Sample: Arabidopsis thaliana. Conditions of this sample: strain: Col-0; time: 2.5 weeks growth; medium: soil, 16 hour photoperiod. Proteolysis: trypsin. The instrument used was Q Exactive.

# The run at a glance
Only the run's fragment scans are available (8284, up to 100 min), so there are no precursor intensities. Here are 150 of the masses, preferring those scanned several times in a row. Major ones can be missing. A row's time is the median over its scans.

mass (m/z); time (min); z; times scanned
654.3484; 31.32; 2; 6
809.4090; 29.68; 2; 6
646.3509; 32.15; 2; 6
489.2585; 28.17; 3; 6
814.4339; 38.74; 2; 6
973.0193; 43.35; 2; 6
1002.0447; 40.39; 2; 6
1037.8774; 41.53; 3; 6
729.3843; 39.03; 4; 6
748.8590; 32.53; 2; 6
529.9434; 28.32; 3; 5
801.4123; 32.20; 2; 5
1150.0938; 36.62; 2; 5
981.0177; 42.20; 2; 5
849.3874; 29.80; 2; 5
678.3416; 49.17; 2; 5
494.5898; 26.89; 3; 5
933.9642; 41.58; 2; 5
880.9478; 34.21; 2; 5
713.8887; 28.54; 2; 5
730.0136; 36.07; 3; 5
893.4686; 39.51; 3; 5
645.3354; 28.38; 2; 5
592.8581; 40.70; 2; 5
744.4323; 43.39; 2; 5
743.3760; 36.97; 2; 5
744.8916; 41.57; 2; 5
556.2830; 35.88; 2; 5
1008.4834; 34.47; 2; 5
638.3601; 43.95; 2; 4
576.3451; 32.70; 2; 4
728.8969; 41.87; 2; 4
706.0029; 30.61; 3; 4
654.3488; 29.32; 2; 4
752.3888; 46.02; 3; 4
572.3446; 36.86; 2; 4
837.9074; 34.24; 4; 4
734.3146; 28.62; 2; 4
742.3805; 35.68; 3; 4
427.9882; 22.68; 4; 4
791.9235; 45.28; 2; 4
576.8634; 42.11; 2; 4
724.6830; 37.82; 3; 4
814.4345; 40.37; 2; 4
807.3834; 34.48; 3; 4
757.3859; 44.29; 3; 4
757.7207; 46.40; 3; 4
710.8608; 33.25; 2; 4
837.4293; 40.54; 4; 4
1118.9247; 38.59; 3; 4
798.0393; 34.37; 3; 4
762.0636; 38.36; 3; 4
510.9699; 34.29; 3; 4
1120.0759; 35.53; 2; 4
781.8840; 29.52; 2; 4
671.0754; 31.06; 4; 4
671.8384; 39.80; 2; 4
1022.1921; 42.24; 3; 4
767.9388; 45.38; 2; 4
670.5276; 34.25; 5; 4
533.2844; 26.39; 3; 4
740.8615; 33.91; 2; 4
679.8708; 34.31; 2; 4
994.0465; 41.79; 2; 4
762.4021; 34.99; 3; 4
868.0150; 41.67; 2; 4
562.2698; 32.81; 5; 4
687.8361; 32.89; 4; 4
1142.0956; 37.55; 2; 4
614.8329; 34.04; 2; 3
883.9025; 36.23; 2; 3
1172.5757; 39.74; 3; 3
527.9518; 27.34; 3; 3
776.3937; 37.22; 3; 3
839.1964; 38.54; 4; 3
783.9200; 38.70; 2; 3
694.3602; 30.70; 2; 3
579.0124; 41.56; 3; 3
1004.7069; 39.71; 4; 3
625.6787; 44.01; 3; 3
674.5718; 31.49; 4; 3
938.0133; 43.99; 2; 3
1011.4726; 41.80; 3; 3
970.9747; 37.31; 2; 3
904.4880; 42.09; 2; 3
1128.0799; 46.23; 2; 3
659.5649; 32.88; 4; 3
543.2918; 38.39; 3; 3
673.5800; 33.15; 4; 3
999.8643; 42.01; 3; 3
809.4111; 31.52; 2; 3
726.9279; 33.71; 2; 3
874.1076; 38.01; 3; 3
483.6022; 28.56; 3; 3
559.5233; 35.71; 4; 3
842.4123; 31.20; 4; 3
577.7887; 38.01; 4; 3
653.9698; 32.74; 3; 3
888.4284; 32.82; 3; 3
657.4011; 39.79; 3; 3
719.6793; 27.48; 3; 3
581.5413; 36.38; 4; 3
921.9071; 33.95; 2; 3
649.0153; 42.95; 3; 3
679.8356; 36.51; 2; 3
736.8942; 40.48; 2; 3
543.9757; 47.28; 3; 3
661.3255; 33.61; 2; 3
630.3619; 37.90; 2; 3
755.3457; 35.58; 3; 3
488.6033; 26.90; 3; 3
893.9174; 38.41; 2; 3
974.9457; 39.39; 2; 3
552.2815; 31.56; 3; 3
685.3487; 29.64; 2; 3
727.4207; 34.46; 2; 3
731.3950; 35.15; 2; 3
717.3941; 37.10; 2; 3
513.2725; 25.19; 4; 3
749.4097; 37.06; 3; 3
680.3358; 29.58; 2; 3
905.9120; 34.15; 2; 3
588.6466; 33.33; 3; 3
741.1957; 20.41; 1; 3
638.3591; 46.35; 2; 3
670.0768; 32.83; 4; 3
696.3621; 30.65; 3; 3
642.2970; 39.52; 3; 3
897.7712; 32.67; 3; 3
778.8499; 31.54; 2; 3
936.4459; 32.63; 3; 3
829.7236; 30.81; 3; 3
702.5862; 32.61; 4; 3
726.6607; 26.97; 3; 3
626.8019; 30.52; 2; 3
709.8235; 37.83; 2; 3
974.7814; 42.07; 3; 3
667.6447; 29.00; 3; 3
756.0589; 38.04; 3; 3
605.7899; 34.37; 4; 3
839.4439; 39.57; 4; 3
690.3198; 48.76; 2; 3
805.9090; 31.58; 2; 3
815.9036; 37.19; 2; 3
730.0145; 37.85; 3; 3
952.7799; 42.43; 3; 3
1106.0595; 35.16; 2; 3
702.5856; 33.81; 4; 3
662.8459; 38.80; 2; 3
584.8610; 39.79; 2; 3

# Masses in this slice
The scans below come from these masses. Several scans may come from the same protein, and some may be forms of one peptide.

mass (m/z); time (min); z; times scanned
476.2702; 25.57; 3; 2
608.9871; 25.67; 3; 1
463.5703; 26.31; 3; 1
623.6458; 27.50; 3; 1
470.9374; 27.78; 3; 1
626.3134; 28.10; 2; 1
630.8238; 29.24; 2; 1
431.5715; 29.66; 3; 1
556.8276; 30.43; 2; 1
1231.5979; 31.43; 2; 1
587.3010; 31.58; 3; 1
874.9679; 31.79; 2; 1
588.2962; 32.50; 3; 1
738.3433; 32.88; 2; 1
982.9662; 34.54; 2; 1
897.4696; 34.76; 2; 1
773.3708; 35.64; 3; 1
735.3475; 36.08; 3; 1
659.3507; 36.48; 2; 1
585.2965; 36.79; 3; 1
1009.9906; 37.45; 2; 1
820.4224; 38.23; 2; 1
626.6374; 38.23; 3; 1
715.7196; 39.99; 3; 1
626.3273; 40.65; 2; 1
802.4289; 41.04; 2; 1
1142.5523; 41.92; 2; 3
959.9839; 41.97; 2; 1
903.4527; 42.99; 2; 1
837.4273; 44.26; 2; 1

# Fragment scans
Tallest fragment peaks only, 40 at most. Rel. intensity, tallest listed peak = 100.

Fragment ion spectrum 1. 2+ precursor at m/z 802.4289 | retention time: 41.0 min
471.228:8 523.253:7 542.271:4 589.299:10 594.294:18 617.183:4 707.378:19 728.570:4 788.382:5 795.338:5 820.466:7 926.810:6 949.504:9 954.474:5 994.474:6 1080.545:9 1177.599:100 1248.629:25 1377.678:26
Annotated peaks: int PMEI (471.228), y5 (523.253), y11 2+ (589.299), y6 (594.294), y7 (707.378), y8 (820.466), y9 (949.504), y10 (1080.545), y11 (1177.599), y12 (1248.629), y13 (1377.678)
Top candidate: ILEAPMEIIAGGDFK [very strong]
Protein: Rubisco accumulation factor 1.2, chloroplastic (RAF1.2, Q9SR19)

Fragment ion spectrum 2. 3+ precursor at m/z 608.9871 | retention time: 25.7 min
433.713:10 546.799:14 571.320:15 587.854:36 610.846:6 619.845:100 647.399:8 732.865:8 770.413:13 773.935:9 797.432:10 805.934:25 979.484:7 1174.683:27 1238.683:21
Annotated peaks: y9 2+ (571.320), y10 2+ (619.845), y5 (647.399), y13 2+ (770.413), y14 2+ (805.934), y10-CH4SO (1174.683), y10 (1238.683)
Top candidate: DVAATEPPM(+15.99)HLHHLLK [strong]
Protein: Protein IN CHLOROPLAST ATPASE BIOGENESIS, chloroplastic (PAB, Q94JY0)

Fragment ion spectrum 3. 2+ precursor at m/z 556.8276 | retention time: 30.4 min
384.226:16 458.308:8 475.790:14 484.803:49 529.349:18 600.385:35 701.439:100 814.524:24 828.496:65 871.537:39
Annotated peaks: y4 (458.308), y10-H2O 2+ (475.790), y10 2+ (484.803), y5 (529.349), y6 (600.385), y7 (701.439), y8 (814.524), y9 (871.537)
Top candidate: SGPGLTAAVIAR [very strong]
Protein: Copper chaperone for superoxide dismutase, chloroplastic/cytosolic (CCS, Q9LD47)

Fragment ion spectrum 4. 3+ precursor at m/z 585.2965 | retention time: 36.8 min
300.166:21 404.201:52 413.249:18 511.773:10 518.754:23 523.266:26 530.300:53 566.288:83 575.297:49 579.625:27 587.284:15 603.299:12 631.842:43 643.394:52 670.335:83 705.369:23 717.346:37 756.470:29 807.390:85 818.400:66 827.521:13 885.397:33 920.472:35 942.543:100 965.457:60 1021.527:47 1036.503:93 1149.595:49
Annotated peaks: y6 2+ (404.201), y4 (523.266), y9-H2O 2+ (566.288), y9 2+ (575.297), precursor-NH3 3+ (579.625), b5-H2O (587.284), y10 2+ (631.842), y5 (670.335), y11 2+ (705.369), y6 (807.390), y7 (920.472), y8 (1021.527), y9 (1149.595)
Top candidate: QSEFLQTLHFNSFR [very strong]
Protein: ATP sulfurylase 4, chloroplastic (APS4, Q9S7D8)

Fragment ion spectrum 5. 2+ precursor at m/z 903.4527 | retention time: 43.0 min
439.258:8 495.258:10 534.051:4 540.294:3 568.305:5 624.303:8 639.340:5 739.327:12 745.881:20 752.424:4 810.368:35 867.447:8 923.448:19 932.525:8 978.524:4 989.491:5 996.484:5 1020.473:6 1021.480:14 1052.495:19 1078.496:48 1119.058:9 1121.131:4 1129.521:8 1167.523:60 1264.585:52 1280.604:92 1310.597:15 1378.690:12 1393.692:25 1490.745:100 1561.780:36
Annotated peaks: none made
Top candidate: unknown

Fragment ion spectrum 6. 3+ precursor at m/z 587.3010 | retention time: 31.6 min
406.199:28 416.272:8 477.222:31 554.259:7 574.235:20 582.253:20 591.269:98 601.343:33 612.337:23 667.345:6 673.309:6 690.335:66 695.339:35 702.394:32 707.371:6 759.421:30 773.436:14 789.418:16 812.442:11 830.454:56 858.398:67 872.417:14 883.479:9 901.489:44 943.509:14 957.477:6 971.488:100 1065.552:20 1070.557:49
Annotated peaks: y4 (477.222), a5 (554.259), y5-NH3 (574.235), b5 (582.253), y5 (591.269), a6 (667.345), y6-NH3 (673.309), y6 (690.335), b6 (695.339), b7 (858.398), b8 (971.488), y9 (1065.552), b9 (1070.557)
Top candidate: VTDEHIYLVVNAGC(+57.02)R(+14.02) [strong]
Protein: Aminomethyltransferase, mitochondrial (GDCST, O65396)

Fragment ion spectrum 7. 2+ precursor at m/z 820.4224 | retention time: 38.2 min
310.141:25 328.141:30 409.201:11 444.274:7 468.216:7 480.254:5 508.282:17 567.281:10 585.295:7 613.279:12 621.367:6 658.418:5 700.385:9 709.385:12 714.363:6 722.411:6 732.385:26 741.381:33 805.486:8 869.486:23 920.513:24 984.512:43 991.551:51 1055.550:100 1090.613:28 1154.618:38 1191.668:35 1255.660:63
Annotated peaks: b5-H2O (468.216), y4 (508.282), b6-H2O (567.281), b6 (585.295), y5 (621.367), y6-CH4SO (658.418), y13-CH4SO 2+ (709.385), y6 (722.411), y13-H2O 2+ (732.385), y13 2+ (741.381), y7-CH4SO (805.486), y7 (869.486), y8-CH4SO (920.513), y8 (984.512), y9-CH4SO (991.551), y9 (1055.550), y10-CH4SO (1090.613), y10 (1154.618), y11-CH4SO (1191.668), y11 (1255.660)
Top candidate: ASPETVADFTLTM(+15.99)LK [very strong]
Protein: Fructose-bisphosphate aldolase 3, chloroplastic (FBA3, Q9ZU52)

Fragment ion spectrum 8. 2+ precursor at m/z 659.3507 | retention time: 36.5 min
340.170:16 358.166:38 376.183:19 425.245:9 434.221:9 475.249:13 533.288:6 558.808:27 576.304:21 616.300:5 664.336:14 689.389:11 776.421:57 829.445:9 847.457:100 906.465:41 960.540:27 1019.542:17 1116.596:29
Annotated peaks: b3 (358.166), y3 (376.183), y4 (475.249), y5 (576.304), y6 (689.389), y7 (776.421), y8-H2O (829.445), y8 (847.457), y9 (960.540)
Top candidate: EDLIASLTVNDK [very strong]
Protein: Mitochondrial outer membrane protein porin 1 (VDAC1, Q9SRH5)

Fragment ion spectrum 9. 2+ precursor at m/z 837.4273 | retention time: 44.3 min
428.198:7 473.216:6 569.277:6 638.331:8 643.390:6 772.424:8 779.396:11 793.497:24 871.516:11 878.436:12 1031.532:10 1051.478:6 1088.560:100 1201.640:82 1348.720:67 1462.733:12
Annotated peaks: b4 (473.216), b5-NH3 (569.277), y6 (643.390), y7 (772.424), y8 (871.516), y9 (1031.532), y10 (1088.560), y11 (1201.640), y12 (1348.720), y13 (1462.733)
Top candidate: NPNFLGC(+57.02)VENALGIR [very strong]
Protein: Formate dehydrogenase, chloroplastic/mitochondrial (FDH1, Q9S7E4)

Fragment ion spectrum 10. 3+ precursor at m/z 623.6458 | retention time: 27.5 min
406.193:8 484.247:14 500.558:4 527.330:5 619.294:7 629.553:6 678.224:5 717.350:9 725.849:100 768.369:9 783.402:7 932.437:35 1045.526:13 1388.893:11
Annotated peaks: y5 (619.294), y13-NH3 2+ (717.350), y13 2+ (725.849), y8 (932.437), y9 (1045.526)
Top candidate: SFAIPGNHLGQQSHGYR [strong]
Protein: Delta-1-pyrroline-5-carboxylate dehydrogenase 12A1, mitochondrial (ALDH12A1, Q8VZC3)

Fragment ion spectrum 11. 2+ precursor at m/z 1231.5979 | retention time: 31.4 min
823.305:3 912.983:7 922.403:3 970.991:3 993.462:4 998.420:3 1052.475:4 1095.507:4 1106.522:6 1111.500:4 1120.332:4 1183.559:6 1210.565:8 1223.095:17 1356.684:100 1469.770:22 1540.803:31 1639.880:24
Annotated peaks: y18 2+ (912.983), b10 (922.403), b22 2+ (1052.475), b12 (1106.522), precursor-NH3 2+ (1223.095), y13 (1356.684), y14 (1469.770), y15 (1540.803), y16 (1639.880)
Top candidate: GGSTGYDNAVALPAGGRGDEEELVK [strong]
Protein: Oxygen-evolving enhancer protein 1-1, chloroplastic (PSBO1, P23321)

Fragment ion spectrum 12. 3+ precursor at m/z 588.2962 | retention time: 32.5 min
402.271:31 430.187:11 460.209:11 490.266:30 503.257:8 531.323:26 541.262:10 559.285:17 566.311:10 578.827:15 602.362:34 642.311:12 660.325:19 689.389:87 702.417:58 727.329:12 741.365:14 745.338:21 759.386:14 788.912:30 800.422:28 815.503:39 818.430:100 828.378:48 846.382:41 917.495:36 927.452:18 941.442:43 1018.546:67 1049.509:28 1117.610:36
Annotated peaks: y4 (402.271), int TDDK (460.209), y5 (531.323), y6 (602.362), y7 (689.389), b7-H2O (727.329), b7 (745.338), y15 2+ (788.912), y8-H2O (800.422), y8 (818.430), b8-H2O (828.378), b8 (846.382), y9 (917.495), b9-H2O (927.452), y10 (1018.546), y11 (1117.610)
Top candidate: DATDDKVTVESAEAALK [very strong]
Protein: Isocitrate dehydrogenase [NADP], chloroplastic/mitochondrial (At5g14590, Q8LPJ5)

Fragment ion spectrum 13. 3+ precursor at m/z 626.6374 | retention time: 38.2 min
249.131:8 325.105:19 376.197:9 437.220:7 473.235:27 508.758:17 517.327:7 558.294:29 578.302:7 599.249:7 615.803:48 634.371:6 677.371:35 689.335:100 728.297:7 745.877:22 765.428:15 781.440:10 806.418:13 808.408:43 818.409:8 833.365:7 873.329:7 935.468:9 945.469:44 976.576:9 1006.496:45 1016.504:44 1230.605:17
Annotated peaks: y8 2+ (473.235), y9 2+ (508.758), y5 (517.327), y10 2+ (558.294), y11 2+ (615.803), y6 (677.371), y12 2+ (689.335), y13 2+ (745.877), y7 (808.408), y8 (945.469), y9 (1016.504), y11 (1230.605)
Top candidate: ENGSLFDVAHMC(+57.02)GLSLK [very strong]
Protein: Aminomethyltransferase, mitochondrial (GDCST, O65396)

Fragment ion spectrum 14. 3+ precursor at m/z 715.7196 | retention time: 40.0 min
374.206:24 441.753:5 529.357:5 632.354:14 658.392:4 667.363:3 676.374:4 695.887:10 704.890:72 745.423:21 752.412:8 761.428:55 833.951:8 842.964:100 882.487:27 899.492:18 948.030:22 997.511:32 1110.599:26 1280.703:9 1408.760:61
Annotated peaks: y17 3+ (632.354), y5 (658.392), y12-H2O 2+ (667.363), y12 2+ (676.374), y13-H2O 2+ (695.887), y13 2+ (704.890), y6 (745.423), y14-H2O 2+ (752.412), y14 2+ (761.428), y15-H2O 2+ (833.951), y15 2+ (842.964), y7 (882.487), y16 2+ (899.492), y17 2+ (948.030), y8 (997.511), y9 (1110.599), y11 (1280.703), y13 (1408.760)
Top candidate: SYPIYIGAGLLDHSELLQR [very strong]
Protein: 3-dehydroquinate synthase, chloroplastic (DHQS, Q8VYV7)

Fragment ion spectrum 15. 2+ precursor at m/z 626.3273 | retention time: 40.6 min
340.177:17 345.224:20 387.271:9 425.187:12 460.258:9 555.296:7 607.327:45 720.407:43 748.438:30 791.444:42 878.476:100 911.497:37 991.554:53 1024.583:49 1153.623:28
Annotated peaks: y3 (345.224), y4 (460.258), y5 (607.327), y6 (720.407), y7 (791.444), y8 (878.476), y9 (991.554)
Top candidate: EMLSAIFDVAR [very strong]
Protein: Aspartate carbamoyltransferase, chloroplastic (PYRB, P49077)

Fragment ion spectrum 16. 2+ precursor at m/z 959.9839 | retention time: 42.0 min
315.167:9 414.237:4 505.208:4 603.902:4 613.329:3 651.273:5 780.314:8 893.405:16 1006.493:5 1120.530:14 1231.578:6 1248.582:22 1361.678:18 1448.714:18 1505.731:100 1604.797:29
Annotated peaks: b4 (315.167), b5 (414.237), y3-NH3 (505.208), y4 (651.273), y5 (780.314), y6 (893.405), y7 (1006.493), y8 (1120.530), y9-NH3 (1231.578), y9 (1248.582), y10 (1361.678), y11 (1448.714), y12 (1505.731), y13 (1604.797)
Top candidate: ATAAVGSLQNLIEEW(+31.99)ER [strong]
Protein: Peptidyl-prolyl cis-trans isomerase CYP26-2, chloroplastic (CYP26-2, F4HTT6)

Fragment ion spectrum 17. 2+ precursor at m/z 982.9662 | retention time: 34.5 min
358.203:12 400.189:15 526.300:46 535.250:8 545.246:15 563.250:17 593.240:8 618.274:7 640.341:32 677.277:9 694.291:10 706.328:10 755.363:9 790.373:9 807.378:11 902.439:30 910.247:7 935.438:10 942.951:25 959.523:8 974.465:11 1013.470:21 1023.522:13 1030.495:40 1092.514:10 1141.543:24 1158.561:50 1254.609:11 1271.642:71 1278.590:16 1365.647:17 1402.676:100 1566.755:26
Annotated peaks: y3 (358.203), b4 (400.189), y5 (526.300), a5 (535.250), b5-H2O (545.246), b5 (563.250), int PNSYM (593.240), y6 (640.341), b6 (694.291), int PNSYML (706.328), y7 (755.363), b7 (807.378), y8 (902.439), b8 (935.438), precursor-NH3 2+ (974.465), y9-NH3 (1013.470), y9 (1030.495), y10-NH3 (1141.543), y10 (1158.561), y11-NH3 (1254.609), y11 (1271.642), y12 (1402.676)
Top candidate: TPNSYMLQQFDNPANPK [very strong]
Protein: Cysteine synthase, chloroplastic/chromoplastic (OASB, P47999)

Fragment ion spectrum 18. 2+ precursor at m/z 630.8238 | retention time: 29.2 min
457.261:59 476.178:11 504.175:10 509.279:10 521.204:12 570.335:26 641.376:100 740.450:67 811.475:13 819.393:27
Annotated peaks: y5 (457.261), b5-NH3 (504.175), b5 (521.204), y6 (570.335), y7 (641.376), y8 (740.450), y9 (811.475)
Top candidate: GYDNAVALPAGGR [strong]
Protein: Oxygen-evolving enhancer protein 1-1, chloroplastic (PSBO1, P23321) (or a close relative)

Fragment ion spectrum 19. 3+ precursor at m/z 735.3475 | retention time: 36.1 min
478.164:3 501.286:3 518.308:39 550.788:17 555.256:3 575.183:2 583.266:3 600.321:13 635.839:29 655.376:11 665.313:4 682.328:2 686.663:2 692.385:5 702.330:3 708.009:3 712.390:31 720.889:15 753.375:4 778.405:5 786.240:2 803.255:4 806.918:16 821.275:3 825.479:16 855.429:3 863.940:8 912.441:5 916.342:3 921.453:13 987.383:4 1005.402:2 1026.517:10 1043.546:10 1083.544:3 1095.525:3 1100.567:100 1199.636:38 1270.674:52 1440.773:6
Annotated peaks: y11 2+ (550.788), y12 2+ (600.321), b9-H2O (987.383), b9 (1005.402), y10-NH3 (1026.517), y10 (1043.546), y11-NH3 (1083.544), y11 (1100.567), y12 (1199.636)
Top candidate: DEREAM(+15.99)EAGVGNIAIDGSEPK [weak]
Protein: non-specific serine/threonine protein kinase (C24_LOCUS14693, A0A5S9XIP6), if the peptide is right

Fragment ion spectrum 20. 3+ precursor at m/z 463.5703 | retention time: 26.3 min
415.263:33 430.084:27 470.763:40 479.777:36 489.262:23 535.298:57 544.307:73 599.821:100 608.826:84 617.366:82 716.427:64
Annotated peaks: y7 2+ (415.263), y8 2+ (479.777), y4 (489.262), y9-H2O 2+ (535.298), y9 2+ (544.307), y10-H2O 2+ (599.821), y10 2+ (608.826), y5 (617.366), y6 (716.427)
Top candidate: GDEEELVKENVK [very strong]
Protein: Oxygen-evolving enhancer protein 1-1, chloroplastic (PSBO1, P23321)

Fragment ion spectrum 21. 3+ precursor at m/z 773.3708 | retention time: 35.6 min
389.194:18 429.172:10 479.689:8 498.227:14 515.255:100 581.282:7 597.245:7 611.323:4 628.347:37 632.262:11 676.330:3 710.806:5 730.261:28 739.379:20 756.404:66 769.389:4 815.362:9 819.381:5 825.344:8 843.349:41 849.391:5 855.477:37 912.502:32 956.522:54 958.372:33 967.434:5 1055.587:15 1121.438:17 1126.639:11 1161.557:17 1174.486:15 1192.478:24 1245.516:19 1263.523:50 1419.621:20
Annotated peaks: b3 (429.172), b8 2+ (479.689), y5-NH3 (498.227), y5 (515.255), y6-NH3 (611.323), y6 (628.347), b11 2+ (632.262), b6 (730.261), y7-NH3 (739.379), y7 (756.404), b7-H2O (825.344), b7 (843.349), y8 (855.477), y9 (956.522), b8 (958.372), y10 (1055.587), b9 (1121.438), y11 (1126.639), b10-H2O (1174.486), b10 (1192.478), b11-H2O (1245.516), b11 (1263.523)
Top candidate: FKEEDGIDYAAVTVQLPGGER with an aluminium ion in place of three protons (+23.958 Da) (unlocalised) [strong]
Protein: Oxygen-evolving enhancer protein 1-1, chloroplastic (PSBO1, P23321) (or a close relative)

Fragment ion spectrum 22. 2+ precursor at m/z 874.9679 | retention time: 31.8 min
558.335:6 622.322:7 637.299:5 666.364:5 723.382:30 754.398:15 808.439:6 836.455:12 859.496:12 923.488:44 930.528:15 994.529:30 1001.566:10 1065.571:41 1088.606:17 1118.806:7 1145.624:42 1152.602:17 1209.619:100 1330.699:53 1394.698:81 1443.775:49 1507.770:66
Annotated peaks: y5 (622.322), b7-H2O (666.364), y6 (723.382), y15 2+ (754.398), b9-H2O (808.439), y7 (836.455), y8-CH4SO (859.496), y8 (923.488), y9-CH4SO (930.528), y9 (994.529), y10-CH4SO (1001.566), y10 (1065.571), y12-CH4SO (1145.624), y11 (1152.602), y12 (1209.619), y14-CH4SO (1330.699), y14 (1394.698), y15 (1507.770)
Top candidate: IQLGQGSAASITTNM(+15.99)LK [very strong]
Protein: Mitochondrial dicarboxylate/tricarboxylate transporter DTC (DTC, Q9C5M0)

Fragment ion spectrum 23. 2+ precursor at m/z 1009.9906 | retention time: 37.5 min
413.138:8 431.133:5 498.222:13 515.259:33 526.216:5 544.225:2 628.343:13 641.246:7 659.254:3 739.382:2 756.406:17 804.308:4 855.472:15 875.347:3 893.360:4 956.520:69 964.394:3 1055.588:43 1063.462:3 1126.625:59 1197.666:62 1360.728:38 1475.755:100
Compared with scan 21, the neutral mass is about 299.12 Da lighter. The peaks in common include scan 21's y5, y6, y7, y8, y9, y10 and y11. Shifted by that mass: scan 21's b7 to 544.225 (b5 here), b8 to 659.254 (b6 here), b10 to 893.360 (b8 here), b11 to 964.394 (b9 here).
Annotated peaks: y5 (515.259), b5-H2O (526.216), b5 (544.225), y6 (628.343), b6-H2O (641.246), b6 (659.254), y7-NH3 (739.382), y7 (756.406), b7-H2O (804.308), y8 (855.472), b8-H2O (875.347), b8 (893.360), y9 (956.520), b9 (964.394), y10 (1055.588), b10 (1063.462), y11 (1126.625), y12 (1197.666), y13 (1360.728), y14 (1475.755)
Top candidate: EEDGIDYAAVTVQLPGGER [very strong]
Protein: Oxygen-evolving enhancer protein 1-1, chloroplastic (PSBO1, P23321) (or a close relative)

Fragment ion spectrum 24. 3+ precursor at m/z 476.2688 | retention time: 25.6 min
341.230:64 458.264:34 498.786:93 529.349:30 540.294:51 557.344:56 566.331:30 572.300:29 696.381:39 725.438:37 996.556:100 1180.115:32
Annotated peaks: y9 2+ (498.786), y5 (566.331), y10 2+ (572.300), int PGYIHK (696.381), y9 (996.556)
Top candidate: IGIM(+15.99)PGYIHKPGK [strong]
Protein: Succinate--CoA ligase [ADP-forming] subunit alpha-1, mitochondrial (At5g08300, P68209) (or a close relative)

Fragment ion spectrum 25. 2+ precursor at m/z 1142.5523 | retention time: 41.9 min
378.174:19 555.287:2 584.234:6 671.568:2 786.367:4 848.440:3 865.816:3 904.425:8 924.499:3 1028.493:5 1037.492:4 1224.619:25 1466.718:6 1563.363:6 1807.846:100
Annotated peaks: int PEDGNA (584.234), y6 (786.367), y16 2+ (904.425), y8 (1028.493), y10 (1224.619), y13 (1466.718), y16 (1807.846)
Top candidate: MVFVPEDGNAPVELDVYDFK [strong]
Protein: Isocitrate dehydrogenase [NADP], chloroplastic/mitochondrial (At5g14590, Q8LPJ5)

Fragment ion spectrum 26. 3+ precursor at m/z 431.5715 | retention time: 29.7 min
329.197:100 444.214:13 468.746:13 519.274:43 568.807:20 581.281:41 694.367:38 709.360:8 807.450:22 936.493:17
Annotated peaks: y3 (329.197), y8 2+ (468.746), y9 2+ (519.274), y10 2+ (568.807), y5 (581.281), y6 (694.367), y7 (807.450), y8 (936.493)
Top candidate: GVVTEIIHDPGR [very strong]
Protein: Large ribosomal subunit protein uL2z (RPL8A, P46286) (or a close relative)

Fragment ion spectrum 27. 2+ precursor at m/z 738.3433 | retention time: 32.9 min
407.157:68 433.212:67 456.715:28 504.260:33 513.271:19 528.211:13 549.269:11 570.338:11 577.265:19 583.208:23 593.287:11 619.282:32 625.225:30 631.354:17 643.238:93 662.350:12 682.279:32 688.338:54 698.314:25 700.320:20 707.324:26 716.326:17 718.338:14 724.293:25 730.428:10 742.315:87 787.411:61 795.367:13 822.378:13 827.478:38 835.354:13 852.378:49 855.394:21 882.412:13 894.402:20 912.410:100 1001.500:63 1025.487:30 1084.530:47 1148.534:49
Annotated peaks: b4 (407.157), y4 (433.212), y5 (504.260), y6-H2O (625.225), y6 (643.238), y7-H2O (724.293), y7 (742.315), y8 (855.394)
Top candidate: GGYEITIVDASNGR and an aluminium ion in place of three protons (+23.958 Da), position not fixed by the fragments [weak]
Protein: Cytochrome f (petA, P56771), if the peptide is right

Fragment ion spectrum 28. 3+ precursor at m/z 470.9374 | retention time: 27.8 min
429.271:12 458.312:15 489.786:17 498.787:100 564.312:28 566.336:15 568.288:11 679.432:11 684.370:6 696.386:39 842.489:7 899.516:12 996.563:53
Relative to scan 24, the neutral mass is about 15.99 Da lighter. Recurring here: scan 24's y5, y9 and y9 2+. Moved by the same mass, divided by the ion's charge: scan 24's y10 2+ to 564.312.
Annotated peaks: y9 2+ (498.787), y10 2+ (564.312), y5 (566.336), int PGYIH (568.288), y6 (679.432), int PGYIHK (696.386), y7 (842.489), y8 (899.516), y9 (996.563)
Top candidate: IGIMPGYIHKPGK [very strong]
Protein: Succinate--CoA ligase [ADP-forming] subunit alpha-1, mitochondrial (At5g08300, P68209) (or a close relative)

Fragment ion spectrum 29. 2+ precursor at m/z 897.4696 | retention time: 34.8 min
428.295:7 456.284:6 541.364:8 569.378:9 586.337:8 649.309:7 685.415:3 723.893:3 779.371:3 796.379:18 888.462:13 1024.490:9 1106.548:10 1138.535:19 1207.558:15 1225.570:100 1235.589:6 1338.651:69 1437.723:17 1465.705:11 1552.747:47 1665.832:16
Annotated peaks: b4 (456.284), y5 (649.309), y6 (796.379), precursor-H2O 2+ (888.462), y8 (1024.490), y9 (1138.535), y10-H2O (1207.558), y10 (1225.570), y11 (1338.651), y12 (1437.723), y13 (1552.747), y14 (1665.832)
Top candidate: KLDVISNEVFSNC(+57.02)LR [very strong]
Protein: Fructose-1,6-bisphosphatase 1, chloroplastic (CFBP1, P25851)

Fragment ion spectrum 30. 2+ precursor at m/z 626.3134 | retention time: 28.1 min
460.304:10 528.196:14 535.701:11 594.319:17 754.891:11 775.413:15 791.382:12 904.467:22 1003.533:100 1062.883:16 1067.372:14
Annotated peaks: y4 (460.304), y7 (775.413), y8 (904.467), y9 (1003.533)
Top candidate: TM(+15.99)VEDAETIVK [strong]
Protein: Peptide chain release factor PrfB1, chloroplastic (PRFB1, Q9LVY0)

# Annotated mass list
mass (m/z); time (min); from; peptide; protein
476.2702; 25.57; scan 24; IGIM(+15.99)PGYIHKPGK; At5g08300 (or a close relative)
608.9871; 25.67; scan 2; DVAATEPPM(+15.99)HLHHLLK; PAB
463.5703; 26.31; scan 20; GDEEELVKENVK; PSBO1
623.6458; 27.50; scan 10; SFAIPGNHLGQQSHGYR; ALDH12A1
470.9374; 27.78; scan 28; IGIMPGYIHKPGK; At5g08300 (or a close relative)
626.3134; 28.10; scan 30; TM(+15.99)VEDAETIVK; PRFB1
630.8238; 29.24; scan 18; GYDNAVALPAGGR; PSBO1 (or a close relative)
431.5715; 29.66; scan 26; GVVTEIIHDPGR; RPL8A (or a close relative)
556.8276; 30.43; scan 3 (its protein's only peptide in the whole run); SGPGLTAAVIAR; CCS (rests on one peptide)
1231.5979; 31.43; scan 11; GGSTGYDNAVALPAGGRGDEEELVK; PSBO1
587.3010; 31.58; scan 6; VTDEHIYLVVNAGC(+57.02)R(+14.02); GDCST
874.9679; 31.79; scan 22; IQLGQGSAASITTNM(+15.99)LK; DTC
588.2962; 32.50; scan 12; DATDDKVTVESAEAALK; At5g14590
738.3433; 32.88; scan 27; GGYEITIVDASNGR plus an aluminium ion in place of three protons (+23.958 Da), site not determined (only a guess); petA, if the peptide is right
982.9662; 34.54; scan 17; TPNSYMLQQFDNPANPK; OASB
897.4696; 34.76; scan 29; KLDVISNEVFSNC(+57.02)LR; CFBP1
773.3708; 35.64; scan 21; FKEEDGIDYAAVTVQLPGGER with an aluminium ion in place of three protons (+23.958 Da); the site is not settled; PSBO1 (or a close relative)
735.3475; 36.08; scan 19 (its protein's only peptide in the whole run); DEREAM(+15.99)EAGVGNIAIDGSEPK (uncertain); non-specific serine/threonine protein kinase (A0A5S9XIP6), if the peptide is right (rests on one peptide)
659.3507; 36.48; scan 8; EDLIASLTVNDK; VDAC1
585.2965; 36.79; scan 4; QSEFLQTLHFNSFR; APS4
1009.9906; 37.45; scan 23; EEDGIDYAAVTVQLPGGER; PSBO1 (or a close relative)
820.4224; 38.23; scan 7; ASPETVADFTLTM(+15.99)LK; FBA3
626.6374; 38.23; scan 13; ENGSLFDVAHMC(+57.02)GLSLK; GDCST
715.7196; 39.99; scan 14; SYPIYIGAGLLDHSELLQR; DHQS
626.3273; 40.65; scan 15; EMLSAIFDVAR; PYRB
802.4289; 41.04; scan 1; ILEAPMEIIAGGDFK; RAF1.2
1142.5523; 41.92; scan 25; MVFVPEDGNAPVELDVYDFK; At5g14590
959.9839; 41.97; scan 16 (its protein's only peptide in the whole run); ATAAVGSLQNLIEEW(+31.99)ER; CYP26-2 (rests on one peptide)
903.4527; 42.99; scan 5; unknown; -
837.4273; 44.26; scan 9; NPNFLGC(+57.02)VENALGIR; FDH1

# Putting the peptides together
- Scans 6 and 13: 2 peptides of Aminomethyltransferase, mitochondrial (GDCST, O65396). These scans cover residues 77-93 and 138-152 of its 408 residues.
- Scans 11, 18, 20, 21 and 23: 5 peptides of Oxygen-evolving enhancer protein 1-1, chloroplastic (PSBO1, P23321). These scans cover residues 188-208 and 248-276 of its 332 residues. 3 of the peptides could also come from a close relative.
- Scans 12 and 25: 2 peptides of Isocitrate dehydrogenase [NADP], chloroplastic/mitochondrial (At5g14590, Q8LPJ5). These scans cover residues 122-138 and 226-245 of its 485 residues.